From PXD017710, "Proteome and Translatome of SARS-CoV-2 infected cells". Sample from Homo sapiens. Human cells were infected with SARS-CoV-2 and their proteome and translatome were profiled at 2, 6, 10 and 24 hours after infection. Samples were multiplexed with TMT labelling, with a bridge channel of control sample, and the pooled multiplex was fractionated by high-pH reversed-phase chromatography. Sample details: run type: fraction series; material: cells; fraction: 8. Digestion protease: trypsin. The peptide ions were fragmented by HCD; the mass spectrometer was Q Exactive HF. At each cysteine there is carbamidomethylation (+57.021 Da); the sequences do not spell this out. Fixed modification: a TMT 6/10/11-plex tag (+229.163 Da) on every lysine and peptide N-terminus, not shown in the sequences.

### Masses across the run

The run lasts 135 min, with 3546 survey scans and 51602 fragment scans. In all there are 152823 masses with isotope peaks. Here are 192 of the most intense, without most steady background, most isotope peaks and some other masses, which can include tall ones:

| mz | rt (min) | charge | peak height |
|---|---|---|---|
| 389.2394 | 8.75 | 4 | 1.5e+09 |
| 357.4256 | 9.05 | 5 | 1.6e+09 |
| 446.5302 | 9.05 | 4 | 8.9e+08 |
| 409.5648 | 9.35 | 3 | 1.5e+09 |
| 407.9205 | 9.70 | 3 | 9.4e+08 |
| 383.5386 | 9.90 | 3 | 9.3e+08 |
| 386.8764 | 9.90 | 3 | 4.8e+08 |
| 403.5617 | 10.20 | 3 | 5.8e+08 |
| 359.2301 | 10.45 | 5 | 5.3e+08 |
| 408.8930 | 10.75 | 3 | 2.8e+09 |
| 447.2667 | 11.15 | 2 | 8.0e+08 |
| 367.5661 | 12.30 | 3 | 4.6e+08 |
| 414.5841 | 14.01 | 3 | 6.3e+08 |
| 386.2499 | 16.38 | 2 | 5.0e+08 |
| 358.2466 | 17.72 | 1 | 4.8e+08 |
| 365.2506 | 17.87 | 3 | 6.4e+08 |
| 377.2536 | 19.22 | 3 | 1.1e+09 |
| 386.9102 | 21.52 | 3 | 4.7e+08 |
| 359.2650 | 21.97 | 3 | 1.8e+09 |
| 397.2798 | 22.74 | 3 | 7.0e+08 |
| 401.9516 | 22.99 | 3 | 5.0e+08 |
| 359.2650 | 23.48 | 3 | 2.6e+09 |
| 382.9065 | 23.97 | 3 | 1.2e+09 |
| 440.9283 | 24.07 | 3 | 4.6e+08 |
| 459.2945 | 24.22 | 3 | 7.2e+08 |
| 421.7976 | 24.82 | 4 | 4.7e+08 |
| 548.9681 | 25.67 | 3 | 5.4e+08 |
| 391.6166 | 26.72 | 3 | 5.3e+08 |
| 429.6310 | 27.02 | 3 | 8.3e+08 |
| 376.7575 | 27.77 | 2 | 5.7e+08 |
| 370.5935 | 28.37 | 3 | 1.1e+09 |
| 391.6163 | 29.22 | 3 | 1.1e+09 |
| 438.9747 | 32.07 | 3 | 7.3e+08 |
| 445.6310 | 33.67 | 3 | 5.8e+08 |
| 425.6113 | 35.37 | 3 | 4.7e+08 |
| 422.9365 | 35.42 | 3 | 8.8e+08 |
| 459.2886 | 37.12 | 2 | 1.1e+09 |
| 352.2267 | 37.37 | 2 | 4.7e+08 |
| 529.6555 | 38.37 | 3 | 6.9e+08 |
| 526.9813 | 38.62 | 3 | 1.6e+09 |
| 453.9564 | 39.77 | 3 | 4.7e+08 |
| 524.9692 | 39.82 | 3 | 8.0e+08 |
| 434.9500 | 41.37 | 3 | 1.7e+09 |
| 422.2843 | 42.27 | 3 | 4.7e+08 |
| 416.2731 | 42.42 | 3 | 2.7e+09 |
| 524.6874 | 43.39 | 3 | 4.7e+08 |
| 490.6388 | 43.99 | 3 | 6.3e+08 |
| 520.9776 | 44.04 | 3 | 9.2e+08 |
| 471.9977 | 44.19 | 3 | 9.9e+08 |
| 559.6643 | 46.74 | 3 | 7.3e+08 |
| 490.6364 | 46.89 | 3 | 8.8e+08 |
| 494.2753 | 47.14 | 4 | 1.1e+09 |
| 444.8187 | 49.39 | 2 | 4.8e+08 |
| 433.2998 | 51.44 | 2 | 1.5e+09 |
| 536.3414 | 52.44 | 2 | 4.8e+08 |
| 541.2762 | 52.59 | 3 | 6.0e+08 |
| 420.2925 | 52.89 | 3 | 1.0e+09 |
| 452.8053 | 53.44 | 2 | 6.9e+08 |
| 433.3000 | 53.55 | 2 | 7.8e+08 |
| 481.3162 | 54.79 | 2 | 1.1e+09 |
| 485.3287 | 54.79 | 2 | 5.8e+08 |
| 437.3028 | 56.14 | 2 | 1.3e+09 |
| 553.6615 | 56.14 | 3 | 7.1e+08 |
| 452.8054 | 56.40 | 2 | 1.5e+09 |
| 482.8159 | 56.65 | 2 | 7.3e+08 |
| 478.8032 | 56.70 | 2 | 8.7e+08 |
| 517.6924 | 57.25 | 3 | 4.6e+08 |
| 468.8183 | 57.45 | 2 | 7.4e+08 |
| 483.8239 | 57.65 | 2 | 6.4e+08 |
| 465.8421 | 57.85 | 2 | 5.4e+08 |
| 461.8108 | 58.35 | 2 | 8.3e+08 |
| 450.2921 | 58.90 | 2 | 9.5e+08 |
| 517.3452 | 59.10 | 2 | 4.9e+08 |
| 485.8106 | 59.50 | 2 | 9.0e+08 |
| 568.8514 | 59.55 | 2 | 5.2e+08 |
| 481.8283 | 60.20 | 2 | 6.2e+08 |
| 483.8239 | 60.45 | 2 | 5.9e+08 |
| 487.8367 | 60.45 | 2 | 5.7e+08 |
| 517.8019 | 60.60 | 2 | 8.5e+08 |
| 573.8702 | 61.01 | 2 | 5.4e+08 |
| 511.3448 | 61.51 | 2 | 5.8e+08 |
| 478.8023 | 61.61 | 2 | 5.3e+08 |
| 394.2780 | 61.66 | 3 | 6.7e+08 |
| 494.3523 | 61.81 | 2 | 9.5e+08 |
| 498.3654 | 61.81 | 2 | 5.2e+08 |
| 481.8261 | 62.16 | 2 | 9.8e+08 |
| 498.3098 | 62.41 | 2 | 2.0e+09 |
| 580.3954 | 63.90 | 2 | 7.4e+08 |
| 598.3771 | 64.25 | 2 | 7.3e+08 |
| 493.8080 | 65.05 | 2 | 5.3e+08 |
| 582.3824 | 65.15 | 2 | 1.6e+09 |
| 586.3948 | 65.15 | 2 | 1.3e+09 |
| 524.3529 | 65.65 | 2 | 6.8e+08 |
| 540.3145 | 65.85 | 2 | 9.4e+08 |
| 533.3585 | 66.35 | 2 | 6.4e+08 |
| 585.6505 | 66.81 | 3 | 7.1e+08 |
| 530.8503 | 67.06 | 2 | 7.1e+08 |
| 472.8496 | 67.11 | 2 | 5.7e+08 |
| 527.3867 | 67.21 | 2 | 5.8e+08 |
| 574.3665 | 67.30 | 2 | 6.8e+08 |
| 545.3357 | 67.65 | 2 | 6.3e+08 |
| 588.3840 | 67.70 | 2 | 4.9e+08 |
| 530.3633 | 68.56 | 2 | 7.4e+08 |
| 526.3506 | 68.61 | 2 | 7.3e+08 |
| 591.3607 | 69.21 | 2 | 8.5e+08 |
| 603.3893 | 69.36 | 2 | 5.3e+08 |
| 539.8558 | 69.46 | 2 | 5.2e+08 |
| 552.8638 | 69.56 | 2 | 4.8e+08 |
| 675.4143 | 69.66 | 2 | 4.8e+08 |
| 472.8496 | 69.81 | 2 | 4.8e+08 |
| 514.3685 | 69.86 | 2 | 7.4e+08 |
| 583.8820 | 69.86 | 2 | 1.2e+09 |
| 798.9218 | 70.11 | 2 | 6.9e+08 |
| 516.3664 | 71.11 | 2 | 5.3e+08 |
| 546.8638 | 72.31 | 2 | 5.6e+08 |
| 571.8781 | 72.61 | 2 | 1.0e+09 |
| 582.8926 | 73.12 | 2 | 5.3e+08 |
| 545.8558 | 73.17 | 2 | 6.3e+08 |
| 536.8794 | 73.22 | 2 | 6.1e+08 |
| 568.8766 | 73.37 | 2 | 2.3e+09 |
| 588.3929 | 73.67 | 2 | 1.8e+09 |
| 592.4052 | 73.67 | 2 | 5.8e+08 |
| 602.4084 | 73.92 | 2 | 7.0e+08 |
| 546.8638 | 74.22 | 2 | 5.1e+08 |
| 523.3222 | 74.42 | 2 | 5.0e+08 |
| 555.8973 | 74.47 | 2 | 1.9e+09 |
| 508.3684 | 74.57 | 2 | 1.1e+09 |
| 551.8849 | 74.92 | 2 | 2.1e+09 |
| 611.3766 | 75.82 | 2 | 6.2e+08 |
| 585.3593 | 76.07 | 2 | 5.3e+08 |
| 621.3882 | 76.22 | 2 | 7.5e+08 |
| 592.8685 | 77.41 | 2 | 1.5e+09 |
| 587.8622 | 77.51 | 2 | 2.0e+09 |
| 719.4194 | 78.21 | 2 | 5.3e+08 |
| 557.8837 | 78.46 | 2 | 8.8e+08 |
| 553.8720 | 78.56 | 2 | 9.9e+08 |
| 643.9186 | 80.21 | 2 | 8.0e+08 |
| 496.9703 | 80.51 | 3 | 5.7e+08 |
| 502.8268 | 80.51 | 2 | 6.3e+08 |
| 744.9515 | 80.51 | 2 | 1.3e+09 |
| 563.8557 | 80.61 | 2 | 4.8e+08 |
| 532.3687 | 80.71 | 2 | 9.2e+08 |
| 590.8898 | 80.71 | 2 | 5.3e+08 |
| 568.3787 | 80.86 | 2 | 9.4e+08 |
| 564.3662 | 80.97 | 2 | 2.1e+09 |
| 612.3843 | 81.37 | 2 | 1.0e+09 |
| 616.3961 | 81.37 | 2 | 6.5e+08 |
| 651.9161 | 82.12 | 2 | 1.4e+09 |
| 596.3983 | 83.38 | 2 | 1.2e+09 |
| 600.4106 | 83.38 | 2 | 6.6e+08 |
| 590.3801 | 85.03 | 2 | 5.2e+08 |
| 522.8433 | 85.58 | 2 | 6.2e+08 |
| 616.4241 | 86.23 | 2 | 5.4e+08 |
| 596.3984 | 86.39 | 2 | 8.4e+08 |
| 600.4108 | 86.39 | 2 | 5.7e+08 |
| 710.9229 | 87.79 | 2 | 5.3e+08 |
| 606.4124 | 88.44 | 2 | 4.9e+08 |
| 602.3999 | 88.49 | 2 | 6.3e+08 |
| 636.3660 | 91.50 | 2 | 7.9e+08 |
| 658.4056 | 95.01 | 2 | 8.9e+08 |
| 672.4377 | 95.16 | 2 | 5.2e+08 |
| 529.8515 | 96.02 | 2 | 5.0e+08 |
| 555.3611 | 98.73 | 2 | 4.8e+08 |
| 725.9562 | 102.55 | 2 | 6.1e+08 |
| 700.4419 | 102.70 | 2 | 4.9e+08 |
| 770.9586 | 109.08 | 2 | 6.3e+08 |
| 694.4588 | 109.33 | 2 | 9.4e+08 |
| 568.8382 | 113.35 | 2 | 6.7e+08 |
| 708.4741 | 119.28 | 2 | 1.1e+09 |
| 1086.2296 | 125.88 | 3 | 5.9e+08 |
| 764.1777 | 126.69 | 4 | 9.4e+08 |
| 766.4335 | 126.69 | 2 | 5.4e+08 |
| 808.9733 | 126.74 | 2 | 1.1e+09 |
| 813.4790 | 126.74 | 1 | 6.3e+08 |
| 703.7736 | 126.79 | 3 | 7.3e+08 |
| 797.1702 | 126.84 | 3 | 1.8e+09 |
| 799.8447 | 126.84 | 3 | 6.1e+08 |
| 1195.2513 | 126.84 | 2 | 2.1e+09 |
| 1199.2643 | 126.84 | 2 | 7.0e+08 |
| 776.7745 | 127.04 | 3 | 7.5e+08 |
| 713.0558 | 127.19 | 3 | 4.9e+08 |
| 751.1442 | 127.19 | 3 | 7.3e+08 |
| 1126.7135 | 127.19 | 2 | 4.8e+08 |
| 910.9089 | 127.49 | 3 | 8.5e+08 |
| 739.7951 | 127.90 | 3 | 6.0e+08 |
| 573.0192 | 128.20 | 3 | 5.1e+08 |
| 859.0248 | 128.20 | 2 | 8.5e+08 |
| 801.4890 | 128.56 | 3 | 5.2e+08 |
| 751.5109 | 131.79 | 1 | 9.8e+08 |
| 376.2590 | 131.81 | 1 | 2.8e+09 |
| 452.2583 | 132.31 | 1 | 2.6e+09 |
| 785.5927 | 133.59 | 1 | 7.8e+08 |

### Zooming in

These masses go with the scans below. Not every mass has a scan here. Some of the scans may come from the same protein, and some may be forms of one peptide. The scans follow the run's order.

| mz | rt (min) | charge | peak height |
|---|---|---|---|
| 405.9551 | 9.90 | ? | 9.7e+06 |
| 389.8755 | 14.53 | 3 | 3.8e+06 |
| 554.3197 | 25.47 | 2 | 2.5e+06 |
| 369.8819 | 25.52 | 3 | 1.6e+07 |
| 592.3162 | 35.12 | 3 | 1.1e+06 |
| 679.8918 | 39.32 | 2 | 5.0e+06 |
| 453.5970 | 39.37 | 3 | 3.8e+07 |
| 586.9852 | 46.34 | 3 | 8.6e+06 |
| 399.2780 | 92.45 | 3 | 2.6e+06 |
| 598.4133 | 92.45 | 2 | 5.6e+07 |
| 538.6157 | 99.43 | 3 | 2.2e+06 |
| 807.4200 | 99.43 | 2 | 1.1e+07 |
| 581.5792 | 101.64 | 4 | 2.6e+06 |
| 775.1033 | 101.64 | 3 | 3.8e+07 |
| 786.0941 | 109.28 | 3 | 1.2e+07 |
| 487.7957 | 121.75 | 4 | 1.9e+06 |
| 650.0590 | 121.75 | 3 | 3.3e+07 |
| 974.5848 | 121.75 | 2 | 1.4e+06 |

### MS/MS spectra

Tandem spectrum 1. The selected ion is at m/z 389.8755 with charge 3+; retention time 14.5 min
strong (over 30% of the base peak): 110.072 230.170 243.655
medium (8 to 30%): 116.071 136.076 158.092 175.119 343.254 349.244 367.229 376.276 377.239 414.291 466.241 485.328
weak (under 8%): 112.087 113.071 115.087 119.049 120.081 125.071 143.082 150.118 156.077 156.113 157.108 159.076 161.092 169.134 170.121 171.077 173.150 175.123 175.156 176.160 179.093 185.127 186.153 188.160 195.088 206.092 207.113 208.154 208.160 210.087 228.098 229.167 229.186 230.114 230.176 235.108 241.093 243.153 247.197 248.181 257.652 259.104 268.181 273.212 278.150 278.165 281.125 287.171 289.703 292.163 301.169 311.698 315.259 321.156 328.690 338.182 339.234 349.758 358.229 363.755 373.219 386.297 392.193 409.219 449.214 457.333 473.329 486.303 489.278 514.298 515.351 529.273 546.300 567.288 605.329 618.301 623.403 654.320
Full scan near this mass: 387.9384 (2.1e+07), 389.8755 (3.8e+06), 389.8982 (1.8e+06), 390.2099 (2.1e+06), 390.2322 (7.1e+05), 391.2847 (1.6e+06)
Marked peaks:
| m/z | ion |
|---|---|
| 110.07 | immonium H |
| 112.09 | immonium R-NH3 |
| 120.08 | immonium F |
| 136.08 | immonium Y |
| 157.11 | y1-H2O |
| 158.09 | y1-NH3 |
| 159.08 | int(TG) |
| 175.12 | y1 |
| 207.11 | int(AY-CO) |
| 230.11 | int(TGA) |
| 230.17 | whole tag |
| 235.11 | int(AY) |
| 257.65 | b2^2 |
| 292.16 | b3-H2O^2 |
| 301.17 | b3^2 |
| 321.16 | y2-NH3 |
| 338.18 | y2 |
| 349.24 | a1 |
| 377.24 | b1 |
| 392.19 | y3-NH3 |
| 409.22 | y3 |
| 449.21 | y4-NH3 |
| 466.24 | y4 |
| 486.30 | a2 |
| 514.30 | b2 |
| 567.29 | y5 |
| 654.32 | y6 |
Interpretation: FHSTGAYR (99%)
Protein: Probable ATP-dependent RNA helicase DHX35 (DHX35, Q9H5Z1)

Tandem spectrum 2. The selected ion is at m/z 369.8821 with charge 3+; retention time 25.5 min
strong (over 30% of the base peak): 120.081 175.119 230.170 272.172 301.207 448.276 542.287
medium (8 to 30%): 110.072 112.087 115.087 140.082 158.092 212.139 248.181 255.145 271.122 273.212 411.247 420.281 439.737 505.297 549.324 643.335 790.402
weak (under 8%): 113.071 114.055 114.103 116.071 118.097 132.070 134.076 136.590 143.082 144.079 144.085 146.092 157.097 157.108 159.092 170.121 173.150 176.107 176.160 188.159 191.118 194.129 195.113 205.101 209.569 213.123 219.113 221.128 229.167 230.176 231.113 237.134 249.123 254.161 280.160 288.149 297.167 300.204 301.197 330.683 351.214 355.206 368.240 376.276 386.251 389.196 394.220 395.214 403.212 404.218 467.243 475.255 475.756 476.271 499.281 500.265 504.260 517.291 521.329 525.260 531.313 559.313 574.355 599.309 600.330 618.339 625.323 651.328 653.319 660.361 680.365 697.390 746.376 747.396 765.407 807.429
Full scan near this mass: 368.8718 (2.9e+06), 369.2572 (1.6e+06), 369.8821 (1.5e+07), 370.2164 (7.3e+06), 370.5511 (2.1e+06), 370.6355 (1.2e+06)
Marked peaks:
| m/z | ion |
|---|---|
| 112.09 | immonium R-NH3 |
| 120.08 | immonium F |
| 136.59 | y2^2 |
| 157.11 | y1-H2O |
| 158.09 | y1-NH3 |
| 175.12 | y1 |
| 221.13 | int(FT-CO) |
| 230.17 | whole tag |
| 231.11 | int(FT-H2O) |
| 249.12 | int(FT) |
| 254.16 | y2-H2O |
| 255.15 | y2-NH3 |
| 272.17 | y2 |
| 273.21 | a1 |
| 280.16 | y4^2 |
| 288.15 | int(MR) |
| 301.21 | b1 |
| 330.68 | y5^2 |
| 389.20 | int(TMR) |
| 395.21 | y6-H2O^2 |
| 404.22 | y6^2 |
| 411.25 | y3-NH3 |
| 420.28 | a2 |
| 448.28 | b2 |
| 521.33 | a3 |
| 531.31 | b3-H2O |
| 542.29 | y4-NH3 |
| 549.32 | b3 |
| 559.31 | y4 |
| 643.34 | y5-NH3 |
| 660.36 | y5 |
| 680.37 | b4 |
| 790.40 | y6-NH3 |
| 807.43 | y6 |
Interpretation: AFTMRPR (99%)
Protein: Cytochrome P450 2W1 (CYP2W1, Q8TAV3)

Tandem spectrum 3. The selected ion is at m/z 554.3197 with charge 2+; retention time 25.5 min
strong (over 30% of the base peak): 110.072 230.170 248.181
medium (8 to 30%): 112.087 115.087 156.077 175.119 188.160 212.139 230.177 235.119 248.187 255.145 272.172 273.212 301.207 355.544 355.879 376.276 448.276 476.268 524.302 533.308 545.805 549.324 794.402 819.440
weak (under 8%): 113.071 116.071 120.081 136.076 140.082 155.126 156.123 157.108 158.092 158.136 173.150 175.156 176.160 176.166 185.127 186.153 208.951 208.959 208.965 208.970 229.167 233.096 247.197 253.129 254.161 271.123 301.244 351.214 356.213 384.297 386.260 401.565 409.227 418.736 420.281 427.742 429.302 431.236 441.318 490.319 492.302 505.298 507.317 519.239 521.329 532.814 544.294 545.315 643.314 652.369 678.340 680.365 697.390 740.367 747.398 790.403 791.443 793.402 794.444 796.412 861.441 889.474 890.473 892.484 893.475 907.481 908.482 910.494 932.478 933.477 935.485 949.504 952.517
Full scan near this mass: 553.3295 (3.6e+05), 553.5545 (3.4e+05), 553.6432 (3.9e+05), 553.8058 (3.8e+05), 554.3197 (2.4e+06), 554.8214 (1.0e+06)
Same neutral mass as scan 2, in a different charge state and at about the same time. The peaks in common include scan 2's b1, b2, b3, b4, y1 and y2.
Marked peaks:
| m/z | ion |
|---|---|
| 112.09 | immonium R-NH3 |
| 120.08 | immonium F |
| 157.11 | y1-H2O |
| 158.09 | y1-NH3 |
| 175.12 | y1 |
| 230.17 | whole tag |
| 254.16 | y2-H2O |
| 255.15 | y2-NH3 |
| 272.17 | y2 |
| 273.21 | a1 |
| 301.21 | b1 |
| 418.74 | b5^2 |
| 420.28 | a2 |
| 448.28 | b2 |
| 521.33 | a3 |
| 545.32 | parent-H2O^2 |
| 545.81 | parent-NH3^2 |
| 549.32 | b3 |
| 652.37 | a4 |
| 680.37 | b4 |
| 790.40 | y6-NH3 |
| 819.44 | b5-NH3 |
Interpretation: AFTMRPR (98%)
Protein: Cytochrome P450 2W1 (CYP2W1, Q8TAV3)

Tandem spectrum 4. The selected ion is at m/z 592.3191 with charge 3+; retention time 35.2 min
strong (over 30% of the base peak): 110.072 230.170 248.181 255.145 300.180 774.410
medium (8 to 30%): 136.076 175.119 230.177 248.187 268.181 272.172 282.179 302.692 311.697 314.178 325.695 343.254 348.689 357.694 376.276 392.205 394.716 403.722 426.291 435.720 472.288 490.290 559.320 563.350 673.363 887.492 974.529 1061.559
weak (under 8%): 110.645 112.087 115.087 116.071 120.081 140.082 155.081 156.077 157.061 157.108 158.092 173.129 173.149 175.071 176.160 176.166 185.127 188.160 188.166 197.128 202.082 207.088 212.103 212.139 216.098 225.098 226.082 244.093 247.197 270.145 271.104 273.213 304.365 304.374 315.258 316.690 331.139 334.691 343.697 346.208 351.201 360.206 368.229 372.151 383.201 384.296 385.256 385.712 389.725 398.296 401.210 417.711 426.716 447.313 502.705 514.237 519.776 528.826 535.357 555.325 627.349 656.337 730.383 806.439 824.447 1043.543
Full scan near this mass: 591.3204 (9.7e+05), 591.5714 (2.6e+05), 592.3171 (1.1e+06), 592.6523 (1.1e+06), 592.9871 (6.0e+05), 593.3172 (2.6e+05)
Marked peaks:
| m/z | ion |
|---|---|
| 110.07 | immonium H |
| 112.09 | immonium R-NH3 |
| 157.06 | int(SS-H2O) |
| 157.11 | y1-H2O |
| 158.09 | y1-NH3 |
| 175.07 | int(SS) |
| 175.12 | y1 |
| 202.08 | int(NS) |
| 207.09 | int(HS-H2O) |
| 216.10 | int(TN) |
| 225.10 | int(HS) |
| 230.17 | whole tag |
| 255.15 | y2-NH3 |
| 272.17 | y2 |
| 314.18 | b3^2 |
| 315.26 | a1 |
| 343.25 | b1 |
| 348.69 | b4-H2O^2 |
| 357.69 | b4^2 |
| 368.23 | y3-NH3 |
| 385.26 | y3 |
| 392.21 | b5-H2O^2 |
| 401.21 | b5^2 |
| 426.29 | b2-CH4SO |
| 435.72 | b6-H2O^2 |
| 472.29 | y4 |
| 490.29 | b2 |
| 559.32 | y5 |
| 563.35 | b3-CH4SO |
| 627.35 | b3 |
| 656.34 | y6-NH3 |
| 673.36 | y6 |
| 774.41 | y7 |
| 824.45 | b6-CH4SO |
| 887.49 | y8 |
| 974.53 | y9 |
| 1043.54 | y10-H2O |
| 1061.56 | y10 |
Interpretation: LM[+15.9949]HSSSLTNSSIPR (99%)
Protein: 3',5'-cyclic-AMP phosphodiesterase 4D (PDE4D, Q08499)

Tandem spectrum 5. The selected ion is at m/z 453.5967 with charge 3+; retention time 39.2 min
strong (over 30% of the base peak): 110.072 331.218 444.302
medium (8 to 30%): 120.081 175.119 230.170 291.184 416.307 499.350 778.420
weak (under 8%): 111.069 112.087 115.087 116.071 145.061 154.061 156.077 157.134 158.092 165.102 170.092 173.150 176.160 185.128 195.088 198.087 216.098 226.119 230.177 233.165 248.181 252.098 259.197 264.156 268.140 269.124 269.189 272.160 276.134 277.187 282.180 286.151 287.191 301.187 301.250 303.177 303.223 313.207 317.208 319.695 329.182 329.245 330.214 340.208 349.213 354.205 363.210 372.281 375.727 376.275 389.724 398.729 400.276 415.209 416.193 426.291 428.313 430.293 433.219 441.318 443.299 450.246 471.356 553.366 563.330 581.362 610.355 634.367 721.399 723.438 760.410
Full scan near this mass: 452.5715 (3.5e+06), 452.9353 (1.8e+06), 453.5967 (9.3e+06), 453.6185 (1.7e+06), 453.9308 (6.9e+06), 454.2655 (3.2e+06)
Marked peaks:
| m/z | ion |
|---|---|
| 110.07 | immonium H |
| 112.09 | immonium R-NH3 |
| 120.08 | immonium F |
| 145.06 | int(GS) |
| 157.13 | int(AL-CO) |
| 158.09 | y1-NH3 |
| 175.12 | y1 |
| 185.13 | int(AL) |
| 195.09 | int(HG) |
| 198.09 | int(GSA-H2O) |
| 216.10 | int(GSA) |
| 230.17 | whole tag |
| 272.16 | int(SAL) |
| 276.13 | int(FQ) |
| 282.18 | b3-H2O^2 |
| 286.15 | y2-NH3 |
| 291.18 | b3^2 |
| 303.18 | y2 |
| 303.22 | a1 |
| 319.70 | b4^2 |
| 329.18 | int(GSAL) |
| 331.22 | b1 |
| 354.21 | b5-H2O^2 |
| 363.21 | b5^2 |
| 389.72 | b6-H2O^2 |
| 398.73 | b6^2 |
| 416.31 | a2 |
| 426.29 | b2-H2O |
| 433.22 | y3-NH3 |
| 444.30 | b2 |
| 450.25 | y3 |
| 553.37 | a3 |
| 563.33 | y4 |
| 581.36 | b3 |
| 634.37 | y5 |
| 721.40 | y6 |
| 760.41 | y7-H2O |
| 778.42 | y7 |
Interpretation: TLHGSALFQR (99%)
Protein: Polyribonucleotide nucleotidyltransferase 1, mitochondrial (PNPT1, Q8TCS8)

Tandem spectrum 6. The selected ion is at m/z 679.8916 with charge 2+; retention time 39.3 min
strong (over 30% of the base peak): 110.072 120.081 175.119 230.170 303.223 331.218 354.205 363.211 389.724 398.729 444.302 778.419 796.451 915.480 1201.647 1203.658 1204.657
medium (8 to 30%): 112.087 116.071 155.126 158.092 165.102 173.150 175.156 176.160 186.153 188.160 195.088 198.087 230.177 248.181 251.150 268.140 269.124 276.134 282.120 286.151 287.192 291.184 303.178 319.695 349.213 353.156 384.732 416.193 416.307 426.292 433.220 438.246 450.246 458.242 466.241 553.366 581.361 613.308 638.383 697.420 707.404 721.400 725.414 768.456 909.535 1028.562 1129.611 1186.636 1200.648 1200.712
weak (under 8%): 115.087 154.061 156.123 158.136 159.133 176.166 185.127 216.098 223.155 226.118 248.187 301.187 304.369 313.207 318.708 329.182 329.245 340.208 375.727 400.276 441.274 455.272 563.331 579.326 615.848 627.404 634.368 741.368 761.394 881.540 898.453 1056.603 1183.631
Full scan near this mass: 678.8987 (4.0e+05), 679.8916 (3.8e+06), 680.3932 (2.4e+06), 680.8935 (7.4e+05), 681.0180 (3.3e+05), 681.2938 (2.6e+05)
The same neutral mass as scan 5, in a different charge state and at about the same time. Recurring here: scan 5's b6^2, y1, y2, y3, y4, y5, y6 and y7.
Marked peaks:
| m/z | ion |
|---|---|
| 110.07 | immonium H |
| 112.09 | immonium R-NH3 |
| 120.08 | immonium F |
| 158.09 | y1-NH3 |
| 175.12 | y1 |
| 185.13 | int(AL) |
| 195.09 | int(HG) |
| 198.09 | int(GSA-H2O) |
| 216.10 | int(GSA) |
| 223.16 | int(LH-CO) |
| 230.17 | whole tag |
| 251.15 | int(LH) |
| 276.13 | int(FQ) |
| 282.12 | int(HGS) |
| 286.15 | y2-NH3 |
| 303.18 | y2 |
| 303.22 | a1 |
| 329.18 | int(GSAL) |
| 331.22 | b1 |
| 353.16 | int(HGSA) |
| 354.21 | b5-H2O^2 |
| 363.21 | b5^2 |
| 389.72 | b6-H2O^2 |
| 398.73 | b6^2 |
| 416.31 | a2 |
| 426.29 | b2-H2O |
| 433.22 | y3-NH3 |
| 444.30 | b2 |
| 450.25 | y3 |
| 455.27 | b7^2 |
| 458.24 | y8^2 |
| 553.37 | a3 |
| 563.33 | y4 |
| 581.36 | b3 |
| 634.37 | y5 |
| 638.38 | b4 |
| 697.42 | a5 |
| 707.40 | b5-H2O |
| 721.40 | y6 |
| 725.41 | b5 |
| 761.39 | y7-NH3 |
| 768.46 | a6 |
| 778.42 | y7 |
| 796.45 | b6 |
| 881.54 | a7 |
| 898.45 | y8-NH3 |
| 909.54 | b7 |
| 915.48 | y8 |
| 1028.56 | y9 |
| 1056.60 | b8 |
Interpretation: TLHGSALFQR (99%)
Protein: Polyribonucleotide nucleotidyltransferase 1, mitochondrial (PNPT1, Q8TCS8)

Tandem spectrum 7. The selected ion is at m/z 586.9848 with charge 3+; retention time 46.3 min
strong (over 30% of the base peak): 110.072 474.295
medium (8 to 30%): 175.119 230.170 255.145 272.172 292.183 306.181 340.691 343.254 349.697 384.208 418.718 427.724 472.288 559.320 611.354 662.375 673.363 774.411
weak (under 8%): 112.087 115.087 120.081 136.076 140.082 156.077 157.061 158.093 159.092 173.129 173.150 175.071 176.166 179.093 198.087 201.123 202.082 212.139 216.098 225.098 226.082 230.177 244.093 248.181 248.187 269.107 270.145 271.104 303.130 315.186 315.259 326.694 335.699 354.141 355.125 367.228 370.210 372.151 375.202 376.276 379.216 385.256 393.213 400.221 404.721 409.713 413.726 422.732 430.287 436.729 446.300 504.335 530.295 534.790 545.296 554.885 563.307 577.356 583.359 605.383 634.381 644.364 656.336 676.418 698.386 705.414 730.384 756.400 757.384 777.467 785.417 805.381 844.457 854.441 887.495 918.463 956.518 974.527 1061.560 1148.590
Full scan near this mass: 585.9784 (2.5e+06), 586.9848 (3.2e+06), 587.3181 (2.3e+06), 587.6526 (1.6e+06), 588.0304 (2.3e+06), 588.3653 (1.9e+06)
Against scan 4, this peptide measures about 16.00 Da lighter. The peaks in common include that scan's y3, y4, y5, y6, y7, y8, y9 and y10. Shifted by that mass, divided by the ion's charge: that scan's b2 to 474.30, b3 to 611.35, b3^2 to 306.18, b4^2 to 349.70, b5^2 to 393.21.
Marked peaks:
| m/z | ion |
|---|---|
| 110.07 | immonium H |
| 112.09 | immonium R-NH3 |
| 157.06 | int(SS-H2O) |
| 158.09 | y1-NH3 |
| 173.13 | int(SL-CO) |
| 175.07 | int(SS) |
| 175.12 | y1 |
| 198.09 | int(TN-H2O) |
| 201.12 | int(SL) |
| 202.08 | int(NS) |
| 216.10 | int(TN) |
| 225.10 | int(HS) |
| 230.17 | whole tag |
| 255.15 | y2-NH3 |
| 269.11 | int(MH) |
| 272.17 | y2 |
| 303.13 | int(TNS) |
| 306.18 | b3^2 |
| 315.26 | a1 |
| 340.69 | b4-H2O^2 |
| 343.25 | b1 |
| 349.70 | b4^2 |
| 384.21 | b5-H2O^2 |
| 385.26 | y3 |
| 393.21 | b5^2 |
| 427.72 | b6-H2O^2 |
| 436.73 | b6^2 |
| 446.30 | a2 |
| 472.29 | y4 |
| 474.30 | b2 |
| 534.79 | b8-H2O^2 |
| 559.32 | y5 |
| 583.36 | a3 |
| 611.35 | b3 |
| 656.34 | y6-NH3 |
| 673.36 | y6 |
| 698.39 | b4 |
| 756.40 | y7-H2O |
| 757.38 | y7-NH3 |
| 774.41 | y7 |
| 785.42 | b5 |
| 854.44 | b6-H2O |
| 887.50 | y8 |
| 956.52 | y9-H2O |
| 974.53 | y9 |
| 1061.56 | y10 |
| 1148.59 | y11 |
Interpretation: LMHSSSLTNSSIPR (99%)
Protein: 3',5'-cyclic-AMP phosphodiesterase 4D (PDE4D, Q08499)

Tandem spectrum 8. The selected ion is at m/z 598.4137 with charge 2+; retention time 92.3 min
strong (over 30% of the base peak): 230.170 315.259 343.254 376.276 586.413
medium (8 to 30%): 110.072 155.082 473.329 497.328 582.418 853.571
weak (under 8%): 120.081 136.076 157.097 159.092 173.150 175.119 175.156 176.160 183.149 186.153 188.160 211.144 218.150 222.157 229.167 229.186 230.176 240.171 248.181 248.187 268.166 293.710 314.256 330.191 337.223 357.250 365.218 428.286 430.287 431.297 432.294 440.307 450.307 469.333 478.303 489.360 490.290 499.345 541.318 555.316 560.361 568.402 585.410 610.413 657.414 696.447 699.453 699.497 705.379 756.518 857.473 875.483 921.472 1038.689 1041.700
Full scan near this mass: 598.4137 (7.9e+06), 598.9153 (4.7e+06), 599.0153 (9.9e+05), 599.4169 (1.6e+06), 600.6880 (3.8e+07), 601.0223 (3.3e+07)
Marked peaks:
| m/z | ion |
|---|---|
| 155.08 | int(PG) |
| 183.15 | int(IP-CO) |
| 211.14 | int(IP) |
| 230.17 | whole tag |
| 268.17 | int(PGI) |
| 315.26 | a1 |
| 343.25 | b1 |
| 365.22 | int(PGIP) |
| 376.28 | y1 |
| 440.31 | b2 |
| 469.33 | a3 |
| 478.30 | int(PGIPI) |
| 489.36 | y2 |
| 497.33 | b3 |
| 568.40 | y3-H2O |
| 582.42 | a4 |
| 586.41 | y3 |
| 610.41 | b4 |
| 699.50 | y4 |
| 756.52 | y5 |
| 853.57 | y6 |
Interpretation: LPGIPIK (99%)
Protein: Polyribonucleotide nucleotidyltransferase 1, mitochondrial (PNPT1, Q8TCS8)

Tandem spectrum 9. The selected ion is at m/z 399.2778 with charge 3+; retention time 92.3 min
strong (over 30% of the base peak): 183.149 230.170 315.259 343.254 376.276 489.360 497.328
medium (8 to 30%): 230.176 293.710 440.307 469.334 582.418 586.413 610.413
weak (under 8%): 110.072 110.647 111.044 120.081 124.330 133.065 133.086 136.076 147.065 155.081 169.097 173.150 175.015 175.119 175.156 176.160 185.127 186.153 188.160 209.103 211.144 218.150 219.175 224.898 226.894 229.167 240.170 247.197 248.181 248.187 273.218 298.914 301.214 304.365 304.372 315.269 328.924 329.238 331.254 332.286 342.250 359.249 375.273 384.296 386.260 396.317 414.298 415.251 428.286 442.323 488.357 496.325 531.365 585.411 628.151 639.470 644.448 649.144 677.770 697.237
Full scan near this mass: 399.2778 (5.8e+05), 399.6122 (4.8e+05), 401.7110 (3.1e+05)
Same neutral mass as scan 8, in a different charge state and at about the same time. Shared peaks include scan 8's b1, b2, b3, b4, y1, y2 and y3.
Marked peaks:
| m/z | ion |
|---|---|
| 155.08 | int(PG) |
| 183.15 | int(IP-CO) |
| 211.14 | int(IP) |
| 230.17 | whole tag |
| 293.71 | y3^2 |
| 315.26 | a1 |
| 343.25 | b1 |
| 359.25 | y1-NH3 |
| 376.28 | y1 |
| 440.31 | b2 |
| 469.33 | a3 |
| 489.36 | y2 |
| 497.33 | b3 |
| 582.42 | a4 |
| 586.41 | y3 |
| 610.41 | b4 |
Interpretation: LPGIPIK (95%)
Protein: Polyribonucleotide nucleotidyltransferase 1, mitochondrial (PNPT1, Q8TCS8)

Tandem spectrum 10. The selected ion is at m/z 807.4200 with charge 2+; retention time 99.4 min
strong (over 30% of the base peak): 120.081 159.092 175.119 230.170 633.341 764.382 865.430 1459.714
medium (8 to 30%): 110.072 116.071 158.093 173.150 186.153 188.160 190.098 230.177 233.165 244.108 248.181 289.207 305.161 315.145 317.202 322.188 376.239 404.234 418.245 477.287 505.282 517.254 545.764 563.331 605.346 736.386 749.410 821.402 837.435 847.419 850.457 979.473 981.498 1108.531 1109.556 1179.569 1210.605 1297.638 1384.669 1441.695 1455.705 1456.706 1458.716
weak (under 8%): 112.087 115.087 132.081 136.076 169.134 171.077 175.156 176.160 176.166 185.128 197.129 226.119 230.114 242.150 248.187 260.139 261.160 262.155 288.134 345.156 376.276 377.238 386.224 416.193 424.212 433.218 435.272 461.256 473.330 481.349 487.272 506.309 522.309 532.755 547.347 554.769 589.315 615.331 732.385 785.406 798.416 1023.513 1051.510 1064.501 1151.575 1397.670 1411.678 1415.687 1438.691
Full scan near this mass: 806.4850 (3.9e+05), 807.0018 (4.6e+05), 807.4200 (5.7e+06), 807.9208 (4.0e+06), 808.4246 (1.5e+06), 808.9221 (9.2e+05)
Marked peaks:
| m/z | ion |
|---|---|
| 112.09 | immonium R-NH3 |
| 120.08 | immonium F |
| 158.09 | y1-NH3 |
| 159.09 | immonium W |
| 175.12 | y1 |
| 185.13 | int(AL) |
| 230.11 | int(TQ) |
| 230.17 | whole tag |
| 233.17 | int(LF-CO) |
| 242.15 | int(GAL) |
| 244.11 | int(WG) |
| 260.14 | int(TW-CO) |
| 261.16 | int(LF) |
| 288.13 | int(TW) |
| 289.21 | a1 |
| 305.16 | y2-NH3 |
| 315.15 | int(WGA) |
| 317.20 | b1 |
| 322.19 | y2 |
| 345.16 | int(TWG) |
| 376.24 | a2 |
| 386.22 | b2-H2O |
| 404.23 | b2 |
| 416.19 | int(TWGA) |
| 418.25 | y3-NH3 |
| 435.27 | y3 |
| 477.29 | a3 |
| 487.27 | b3-H2O |
| 505.28 | b3 |
| 506.31 | y4 |
| 563.33 | y5 |
| 605.35 | a4 |
| 615.33 | b4-H2O |
| 633.34 | b4 |
| 732.39 | y6-NH3 |
| 736.39 | a5 |
| 749.41 | y6 |
| 764.38 | b5 |
| 798.42 | parent-H2O^2 |
| 837.44 | a6 |
| 847.42 | b6-H2O |
| 850.46 | y7 |
| 865.43 | b6 |
| 981.50 | y8 |
| 1023.51 | a7 |
| 1051.51 | b7 |
| 1108.53 | b8 |
| 1109.56 | y9 |
| 1151.58 | a9 |
| 1179.57 | b9 |
| 1210.61 | y10 |
| 1297.64 | y11 |
Interpretation: SSTQMTWGALFR (99%)
Protein: Exportin-5 (XPO5, Q9HAV4)

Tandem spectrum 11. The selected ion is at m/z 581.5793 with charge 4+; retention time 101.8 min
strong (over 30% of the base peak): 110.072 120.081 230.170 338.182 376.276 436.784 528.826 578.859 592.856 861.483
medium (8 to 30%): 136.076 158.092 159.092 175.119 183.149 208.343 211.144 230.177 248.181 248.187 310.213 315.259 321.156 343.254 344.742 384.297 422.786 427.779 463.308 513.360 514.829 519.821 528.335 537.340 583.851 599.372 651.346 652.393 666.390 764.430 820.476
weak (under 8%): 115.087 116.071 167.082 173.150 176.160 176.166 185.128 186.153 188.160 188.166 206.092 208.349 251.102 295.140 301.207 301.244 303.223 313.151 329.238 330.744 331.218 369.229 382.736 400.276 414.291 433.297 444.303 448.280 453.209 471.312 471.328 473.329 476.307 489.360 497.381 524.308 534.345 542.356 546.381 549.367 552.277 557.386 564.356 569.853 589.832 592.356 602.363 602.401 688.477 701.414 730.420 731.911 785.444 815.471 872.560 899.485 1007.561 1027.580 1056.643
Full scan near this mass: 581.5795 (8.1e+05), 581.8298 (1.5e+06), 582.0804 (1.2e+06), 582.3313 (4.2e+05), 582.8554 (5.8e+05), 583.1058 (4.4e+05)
Marked peaks:
| m/z | ion |
|---|---|
| 120.08 | immonium F |
| 136.08 | immonium Y |
| 158.09 | y1-NH3 |
| 175.12 | y1 |
| 183.15 | int(PL-CO) |
| 211.14 | int(PL) |
| 230.17 | whole tag |
| 295.14 | int(PSQ-H2O) |
| 303.22 | a1 |
| 310.21 | int(PLV) |
| 313.15 | int(PSQ) |
| 321.16 | y2-NH3 |
| 331.22 | b1 |
| 338.18 | y2 |
| 344.74 | b2^2 |
| 427.78 | b4-H2O^2 |
| 436.78 | b4^2 |
| 453.21 | y3 |
| 476.31 | b5-H2O^2 |
| 519.82 | b6-H2O^2 |
| 524.31 | int(PLVVD) |
| 528.83 | b6^2 |
| 552.28 | y4 |
| 583.85 | b7-H2O^2 |
| 592.86 | b7^2 |
| 651.35 | y5 |
| 666.39 | b8^2 |
| 688.48 | b2 |
| 731.91 | b9^2 |
| 764.43 | y6 |
| 861.48 | y7 |
| 872.56 | b4 |
| 1056.64 | b6 |
Interpretation: TKPSPSQFMPLVVDYR (99%)
Protein: Polyribonucleotide nucleotidyltransferase 1, mitochondrial (PNPT1, Q8TCS8)

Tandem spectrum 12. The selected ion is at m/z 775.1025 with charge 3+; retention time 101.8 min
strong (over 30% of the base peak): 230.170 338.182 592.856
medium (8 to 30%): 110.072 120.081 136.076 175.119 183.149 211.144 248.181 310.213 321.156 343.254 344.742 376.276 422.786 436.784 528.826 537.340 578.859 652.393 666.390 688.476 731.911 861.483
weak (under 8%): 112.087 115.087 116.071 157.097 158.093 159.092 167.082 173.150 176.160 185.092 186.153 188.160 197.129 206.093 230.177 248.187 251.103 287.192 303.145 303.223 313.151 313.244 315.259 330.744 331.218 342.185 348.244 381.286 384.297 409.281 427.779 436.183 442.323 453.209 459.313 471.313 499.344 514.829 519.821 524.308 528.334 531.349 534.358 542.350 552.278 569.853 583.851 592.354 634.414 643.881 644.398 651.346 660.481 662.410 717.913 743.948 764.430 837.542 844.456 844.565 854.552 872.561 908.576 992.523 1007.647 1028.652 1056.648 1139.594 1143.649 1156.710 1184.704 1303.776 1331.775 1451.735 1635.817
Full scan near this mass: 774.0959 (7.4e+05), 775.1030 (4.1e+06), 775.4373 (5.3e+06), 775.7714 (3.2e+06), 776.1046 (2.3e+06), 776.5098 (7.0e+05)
The same neutral mass as scan 11, at another charge and at about the same time. The peaks in common include scan 11's b9^2, y1, y2, y3, y4, y5, y6 and y7.
Marked peaks:
| m/z | ion |
|---|---|
| 112.09 | immonium R-NH3 |
| 120.08 | immonium F |
| 136.08 | immonium Y |
| 157.10 | int(PS-CO) |
| 158.09 | y1-NH3 |
| 167.08 | int(PS-H2O) |
| 175.12 | y1 |
| 183.15 | int(PL-CO) |
| 185.09 | int(PS) |
| 211.14 | int(PL) |
| 230.17 | whole tag |
| 303.22 | a1 |
| 310.21 | int(PLV) |
| 313.15 | int(PSQ) |
| 321.16 | y2-NH3 |
| 331.22 | b1 |
| 338.18 | y2 |
| 342.19 | int(MPL) |
| 344.74 | b2^2 |
| 409.28 | int(PLVV) |
| 427.78 | b4-H2O^2 |
| 436.18 | y3-NH3 |
| 436.78 | b4^2 |
| 453.21 | y3 |
| 519.82 | b6-H2O^2 |
| 524.31 | int(PLVVD) |
| 528.83 | b6^2 |
| 542.35 | int(KPS) |
| 552.28 | y4 |
| 583.85 | b7-H2O^2 |
| 592.86 | b7^2 |
| 651.35 | y5 |
| 660.48 | a2 |
| 666.39 | b8^2 |
| 688.48 | b2 |
| 731.91 | b9^2 |
| 764.43 | y6 |
| 844.46 | y7-NH3 |
| 844.57 | a4 |
| 854.55 | b4-H2O |
| 861.48 | y7 |
| 872.56 | b4 |
| 992.52 | y8 |
| 1028.65 | a6 |
| 1056.65 | b6 |
| 1139.59 | y9 |
| 1156.71 | a7 |
| 1184.70 | b7 |
| 1303.78 | a8 |
| 1331.78 | b8 |
| 1451.74 | y12 |
| 1635.82 | y14 |
Interpretation: TKPSPSQFMPLVVDYR (99%)
Protein: Polyribonucleotide nucleotidyltransferase 1, mitochondrial (PNPT1, Q8TCS8)

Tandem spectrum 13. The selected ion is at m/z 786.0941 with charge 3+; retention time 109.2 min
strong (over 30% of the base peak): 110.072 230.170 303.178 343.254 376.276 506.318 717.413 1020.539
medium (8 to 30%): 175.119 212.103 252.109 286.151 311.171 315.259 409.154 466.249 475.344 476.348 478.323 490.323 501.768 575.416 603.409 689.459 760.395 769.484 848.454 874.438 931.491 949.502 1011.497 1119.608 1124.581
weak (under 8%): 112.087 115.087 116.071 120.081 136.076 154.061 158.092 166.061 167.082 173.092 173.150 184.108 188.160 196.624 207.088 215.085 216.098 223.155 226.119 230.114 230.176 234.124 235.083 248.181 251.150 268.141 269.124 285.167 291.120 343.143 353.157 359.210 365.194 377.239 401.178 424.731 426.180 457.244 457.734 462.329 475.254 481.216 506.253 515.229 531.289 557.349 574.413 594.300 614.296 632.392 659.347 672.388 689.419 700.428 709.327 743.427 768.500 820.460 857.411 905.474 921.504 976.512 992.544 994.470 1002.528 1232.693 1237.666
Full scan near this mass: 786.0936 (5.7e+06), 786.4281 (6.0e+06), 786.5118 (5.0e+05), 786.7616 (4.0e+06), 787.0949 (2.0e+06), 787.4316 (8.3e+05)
Marked peaks:
| m/z | ion |
|---|---|
| 110.07 | immonium H |
| 112.09 | immonium R-NH3 |
| 136.08 | immonium Y |
| 158.09 | y1-NH3 |
| 173.09 | int(TA) |
| 175.12 | y1 |
| 184.11 | int(PN-CO) |
| 212.10 | int(PN) |
| 216.10 | int(NT) |
| 223.16 | int(LH-CO) |
| 230.11 | int(TQ) |
| 230.17 | whole tag |
| 251.15 | int(LH) |
| 252.11 | int(HN) |
| 285.17 | y2-H2O |
| 286.15 | y2-NH3 |
| 303.18 | y2 |
| 315.26 | a1 |
| 343.14 | int(PNM) |
| 343.25 | b1 |
| 353.16 | int(HNT) |
| 365.19 | int(LHN) |
| 401.18 | y3-NH3 |
| 457.24 | int(NTQL) |
| 478.32 | a2 |
| 481.22 | int(HNTQ) |
| 506.25 | y8^2 |
| 506.32 | b2 |
| 515.23 | int(PNMTA) |
| 531.29 | y4 |
| 614.30 | int(PNMTAV) |
| 659.35 | y5 |
| 689.42 | a4 |
| 717.41 | b4 |
| 760.40 | y6 |
| 820.46 | a5 |
| 848.45 | b5 |
| 857.41 | y7-NH3 |
| 874.44 | y7 |
| 921.50 | a6 |
| 931.49 | b6-H2O |
| 949.50 | b6 |
| 992.54 | a7 |
| 994.47 | y8-NH3 |
| 1002.53 | b7-H2O |
| 1011.50 | y8 |
| 1020.54 | b7 |
| 1119.61 | b8 |
| 1124.58 | y9 |
| 1232.69 | b9 |
| 1237.67 | y10 |
Interpretation: LYPNMTAVLLHNTQLDQR (99%)
Protein: Polyribonucleotide nucleotidyltransferase 1, mitochondrial (PNPT1, Q8TCS8)

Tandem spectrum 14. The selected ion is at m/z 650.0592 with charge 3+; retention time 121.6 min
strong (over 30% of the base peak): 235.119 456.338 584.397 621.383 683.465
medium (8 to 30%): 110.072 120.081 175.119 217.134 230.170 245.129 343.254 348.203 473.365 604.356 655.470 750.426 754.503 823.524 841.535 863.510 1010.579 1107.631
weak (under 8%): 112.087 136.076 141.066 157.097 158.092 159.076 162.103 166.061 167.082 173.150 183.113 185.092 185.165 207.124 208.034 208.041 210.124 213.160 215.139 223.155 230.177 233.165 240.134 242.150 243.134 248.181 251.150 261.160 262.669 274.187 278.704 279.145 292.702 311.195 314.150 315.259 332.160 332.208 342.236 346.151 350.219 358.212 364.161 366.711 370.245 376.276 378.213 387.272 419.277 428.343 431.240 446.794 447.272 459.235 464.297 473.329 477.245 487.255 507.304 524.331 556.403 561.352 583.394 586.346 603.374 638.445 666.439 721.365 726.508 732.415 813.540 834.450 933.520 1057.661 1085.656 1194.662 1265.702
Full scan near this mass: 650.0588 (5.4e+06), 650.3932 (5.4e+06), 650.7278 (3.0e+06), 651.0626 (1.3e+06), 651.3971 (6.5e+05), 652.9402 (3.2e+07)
Marked peaks:
| m/z | ion |
|---|---|
| 110.07 | immonium H |
| 112.09 | immonium R-NH3 |
| 120.08 | immonium F |
| 141.07 | int(AS-H2O) |
| 157.10 | int(SP-CO) |
| 158.09 | y1-NH3 |
| 159.08 | int(AS) |
| 167.08 | int(SP-H2O) |
| 175.12 | y1 |
| 185.09 | int(SP) |
| 185.17 | int(LV-CO) |
| 207.12 | int(PH-CO) |
| 213.16 | int(LV) |
| 215.14 | int(LE-CO) |
| 217.13 | int(PF-CO) |
| 223.16 | int(HL-CO) |
| 230.17 | whole tag |
| 233.17 | int(FL-CO) |
| 235.12 | int(PH) |
| 242.15 | int(LQ) |
| 243.13 | int(LE) |
| 245.13 | int(PF) |
| 251.15 | int(HL) |
| 261.16 | int(FL) |
| 262.67 | y4^2 |
| 274.19 | y2 |
| 311.20 | y5^2 |
| 314.15 | int(SPF-H2O) |
| 315.26 | a1 |
| 332.16 | int(SPF) |
| 343.25 | b1 |
| 346.15 | int(EPH-H2O) |
| 348.20 | int(PHL) |
| 350.22 | int(HLV) |
| 358.21 | int(PFL) |
| 364.16 | int(EPH) |
| 366.71 | y6-H2O^2 |
| 370.25 | y3-NH3 |
| 387.27 | y3 |
| 428.34 | a2 |
| 447.27 | int(PHLV) |
| 456.34 | b2 |
| 477.25 | int(LEPH) |
| 487.26 | int(PFLE) |
| 507.30 | y4-NH3 |
| 524.33 | y4 |
| 556.40 | a3 |
| 584.40 | b3 |
| 604.36 | y5-NH3 |
| 621.38 | y5 |
| 655.47 | a4 |
| 666.44 | b4-NH3 |
| 683.47 | b4 |
| 721.37 | int(PFLEPH) |
| 726.51 | a5 |
| 732.42 | y6-H2O |
| 750.43 | y6 |
| 754.50 | b5 |
| 813.54 | a6 |
| 823.52 | b6-H2O |
| 841.54 | b6 |
| 863.51 | y7 |
| 1010.58 | y8 |
| 1057.66 | a8 |
| 1085.66 | b8 |
| 1107.63 | y9 |
| 1194.66 | y10 |
| 1265.70 | y11 |
Interpretation: LLQVASPFLEPHLVR (99%)
Protein: Nuclear pore complex protein Nup155 (NUP155, O75694)

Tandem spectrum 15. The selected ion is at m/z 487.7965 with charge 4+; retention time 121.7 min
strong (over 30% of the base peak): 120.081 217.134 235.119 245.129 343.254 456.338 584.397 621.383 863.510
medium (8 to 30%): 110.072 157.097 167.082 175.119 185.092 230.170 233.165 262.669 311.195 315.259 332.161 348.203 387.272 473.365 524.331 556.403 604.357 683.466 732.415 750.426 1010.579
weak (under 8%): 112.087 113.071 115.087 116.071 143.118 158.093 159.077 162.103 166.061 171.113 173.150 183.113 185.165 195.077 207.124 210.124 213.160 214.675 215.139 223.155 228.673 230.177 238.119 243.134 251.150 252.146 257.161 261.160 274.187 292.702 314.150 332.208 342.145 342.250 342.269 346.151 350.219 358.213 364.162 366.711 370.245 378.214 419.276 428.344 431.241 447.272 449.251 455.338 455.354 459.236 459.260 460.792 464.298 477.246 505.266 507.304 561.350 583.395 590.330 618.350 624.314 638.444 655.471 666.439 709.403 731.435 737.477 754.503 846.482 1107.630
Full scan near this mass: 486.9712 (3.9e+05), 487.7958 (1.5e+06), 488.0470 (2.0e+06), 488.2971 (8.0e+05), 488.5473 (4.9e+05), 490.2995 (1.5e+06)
Same neutral mass as scan 14, at another charge and at about the same time. Shared peaks include scan 14's y4, y4^2, y5, y5^2, y6, y7, y8 and y9.
Marked peaks:
| m/z | ion |
|---|---|
| 110.07 | immonium H |
| 112.09 | immonium R-NH3 |
| 120.08 | immonium F |
| 143.12 | int(VA-CO) |
| 157.10 | int(SP-CO) |
| 158.09 | y1-NH3 |
| 159.08 | int(AS) |
| 167.08 | int(SP-H2O) |
| 171.11 | int(VA) |
| 175.12 | y1 |
| 185.09 | int(SP) |
| 185.17 | int(LV-CO) |
| 207.12 | int(PH-CO) |
| 213.16 | int(LV) |
| 215.14 | int(LE-CO) |
| 217.13 | int(PF-CO) |
| 223.16 | int(HL-CO) |
| 230.17 | whole tag |
| 233.17 | int(FL-CO) |
| 235.12 | int(PH) |
| 243.13 | int(LE) |
| 245.13 | int(PF) |
| 251.15 | int(HL) |
| 257.16 | y2-NH3 |
| 261.16 | int(FL) |
| 262.67 | y4^2 |
| 274.19 | y2 |
| 311.20 | y5^2 |
| 314.15 | int(SPF-H2O) |
| 315.26 | a1 |
| 332.16 | int(SPF) |
| 343.25 | b1 |
| 346.15 | int(EPH-H2O) |
| 348.20 | int(PHL) |
| 350.22 | int(HLV) |
| 358.21 | int(PFL) |
| 364.16 | int(EPH) |
| 366.71 | y6-H2O^2 |
| 370.25 | y3-NH3 |
| 387.27 | y3 |
| 428.34 | a2 |
| 447.27 | int(PHLV) |
| 456.34 | b2 |
| 477.25 | int(LEPH) |
| 507.30 | y4-NH3 |
| 524.33 | y4 |
| 556.40 | a3 |
| 584.40 | b3 |
| 604.36 | y5-NH3 |
| 621.38 | y5 |
| 655.47 | a4 |
| 666.44 | b4-NH3 |
| 683.47 | b4 |
| 732.42 | y6-H2O |
| 737.48 | b5-NH3 |
| 750.43 | y6 |
| 754.50 | b5 |
| 846.48 | y7-NH3 |
| 863.51 | y7 |
| 1010.58 | y8 |
| 1107.63 | y9 |
Interpretation: LLQVASPFLEPHLVR (99%)
Protein: Nuclear pore complex protein Nup155 (NUP155, O75694)

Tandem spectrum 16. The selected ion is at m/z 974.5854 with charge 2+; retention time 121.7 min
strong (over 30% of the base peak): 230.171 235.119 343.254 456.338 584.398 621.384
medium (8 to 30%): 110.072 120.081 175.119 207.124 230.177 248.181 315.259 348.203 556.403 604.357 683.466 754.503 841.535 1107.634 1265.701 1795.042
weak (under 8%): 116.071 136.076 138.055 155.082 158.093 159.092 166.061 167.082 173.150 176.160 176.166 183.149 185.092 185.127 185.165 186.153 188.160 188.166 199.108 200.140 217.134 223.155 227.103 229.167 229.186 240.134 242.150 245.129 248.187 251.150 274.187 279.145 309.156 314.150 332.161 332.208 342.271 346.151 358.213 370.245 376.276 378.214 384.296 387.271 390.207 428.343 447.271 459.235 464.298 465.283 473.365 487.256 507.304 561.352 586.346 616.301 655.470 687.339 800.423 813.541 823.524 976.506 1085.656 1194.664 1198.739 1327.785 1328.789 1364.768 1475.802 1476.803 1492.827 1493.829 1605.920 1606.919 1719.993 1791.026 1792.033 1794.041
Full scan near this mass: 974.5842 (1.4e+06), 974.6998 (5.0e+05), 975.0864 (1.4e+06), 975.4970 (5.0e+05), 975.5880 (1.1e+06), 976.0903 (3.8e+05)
The same neutral mass as scan 14, in a different charge state and at about the same time. The peaks in common include scan 14's b8, y1, y2, y3, y5, y9, y10 and y11.
Marked peaks:
| m/z | ion |
|---|---|
| 110.07 | immonium H |
| 120.08 | immonium F |
| 158.09 | y1-NH3 |
| 167.08 | int(SP-H2O) |
| 175.12 | y1 |
| 185.09 | int(SP) |
| 199.11 | int(EP-CO) |
| 207.12 | int(PH-CO) |
| 217.13 | int(PF-CO) |
| 223.16 | int(HL-CO) |
| 227.10 | int(EP) |
| 230.17 | whole tag |
| 235.12 | int(PH) |
| 242.15 | int(LQ) |
| 245.13 | int(PF) |
| 251.15 | int(HL) |
| 274.19 | y2 |
| 314.15 | int(SPF-H2O) |
| 315.26 | a1 |
| 332.16 | int(SPF) |
| 343.25 | b1 |
| 348.20 | int(PHL) |
| 358.21 | int(PFL) |
| 370.25 | y3-NH3 |
| 387.27 | y3 |
| 428.34 | a2 |
| 447.27 | int(PHLV) |
| 456.34 | b2 |
| 487.26 | int(PFLE) |
| 507.30 | y4-NH3 |
| 556.40 | a3 |
| 584.40 | b3 |
| 604.36 | y5-NH3 |
| 621.38 | y5 |
| 655.47 | a4 |
| 683.47 | b4 |
| 754.50 | b5 |
| 813.54 | a6 |
| 823.52 | b6-H2O |
| 841.54 | b6 |
| 1085.66 | b8 |
| 1107.63 | y9 |
| 1194.66 | y10 |
| 1198.74 | b9 |
| 1265.70 | y11 |
| 1327.79 | b10 |
| 1328.79 | b10 13C |
| 1364.77 | y12 |
| 1475.80 | y13-NH3 |
| 1476.80 | y13-NH3 13C |
| 1492.83 | y13 |
| 1493.83 | y13 13C |
| 1605.92 | y14 |
| 1606.92 | y14 13C |
Interpretation: LLQVASPFLEPHLVR (99%)
Protein: Nuclear pore complex protein Nup155 (NUP155, O75694)

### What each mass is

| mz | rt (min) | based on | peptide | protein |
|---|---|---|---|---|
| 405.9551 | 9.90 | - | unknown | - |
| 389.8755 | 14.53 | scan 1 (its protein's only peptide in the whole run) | FHSTGAYR | DHX35 (rests on one peptide) |
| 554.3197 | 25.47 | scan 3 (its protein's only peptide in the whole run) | AFTMRPR | CYP2W1 (rests on one peptide) |
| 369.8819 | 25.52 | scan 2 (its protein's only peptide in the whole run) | AFTMRPR | CYP2W1 (rests on one peptide) |
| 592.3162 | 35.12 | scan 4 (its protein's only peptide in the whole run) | LM[+15.9949]HSSSLTNSSIPR | PDE4D (rests on one peptide) |
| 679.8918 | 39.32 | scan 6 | TLHGSALFQR | PNPT1 |
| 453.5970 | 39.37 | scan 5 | TLHGSALFQR | PNPT1 |
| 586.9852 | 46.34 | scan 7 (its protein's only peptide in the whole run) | LMHSSSLTNSSIPR | PDE4D (rests on one peptide) |
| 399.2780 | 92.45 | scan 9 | LPGIPIK | PNPT1 |
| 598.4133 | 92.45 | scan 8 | LPGIPIK | PNPT1 |
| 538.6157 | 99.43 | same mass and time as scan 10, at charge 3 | SSTQMTWGALFR | XPO5 |
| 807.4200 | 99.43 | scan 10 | SSTQMTWGALFR | XPO5 |
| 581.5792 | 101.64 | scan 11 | TKPSPSQFMPLVVDYR | PNPT1 |
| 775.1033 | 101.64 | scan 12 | TKPSPSQFMPLVVDYR | PNPT1 |
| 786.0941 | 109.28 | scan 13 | LYPNMTAVLLHNTQLDQR | PNPT1 |
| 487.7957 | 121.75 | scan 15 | LLQVASPFLEPHLVR | NUP155 |
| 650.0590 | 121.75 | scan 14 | LLQVASPFLEPHLVR | NUP155 |
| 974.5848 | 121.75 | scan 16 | LLQVASPFLEPHLVR | NUP155 |

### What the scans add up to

- Scans 5, 6, 8, 9, 11, 12 and 13: 4 peptides of Polyribonucleotide nucleotidyltransferase 1, mitochondrial (PNPT1, Q8TCS8). These scans cover residues 88-103, 379-388, 563-569 and 698-715 of its 783 residues.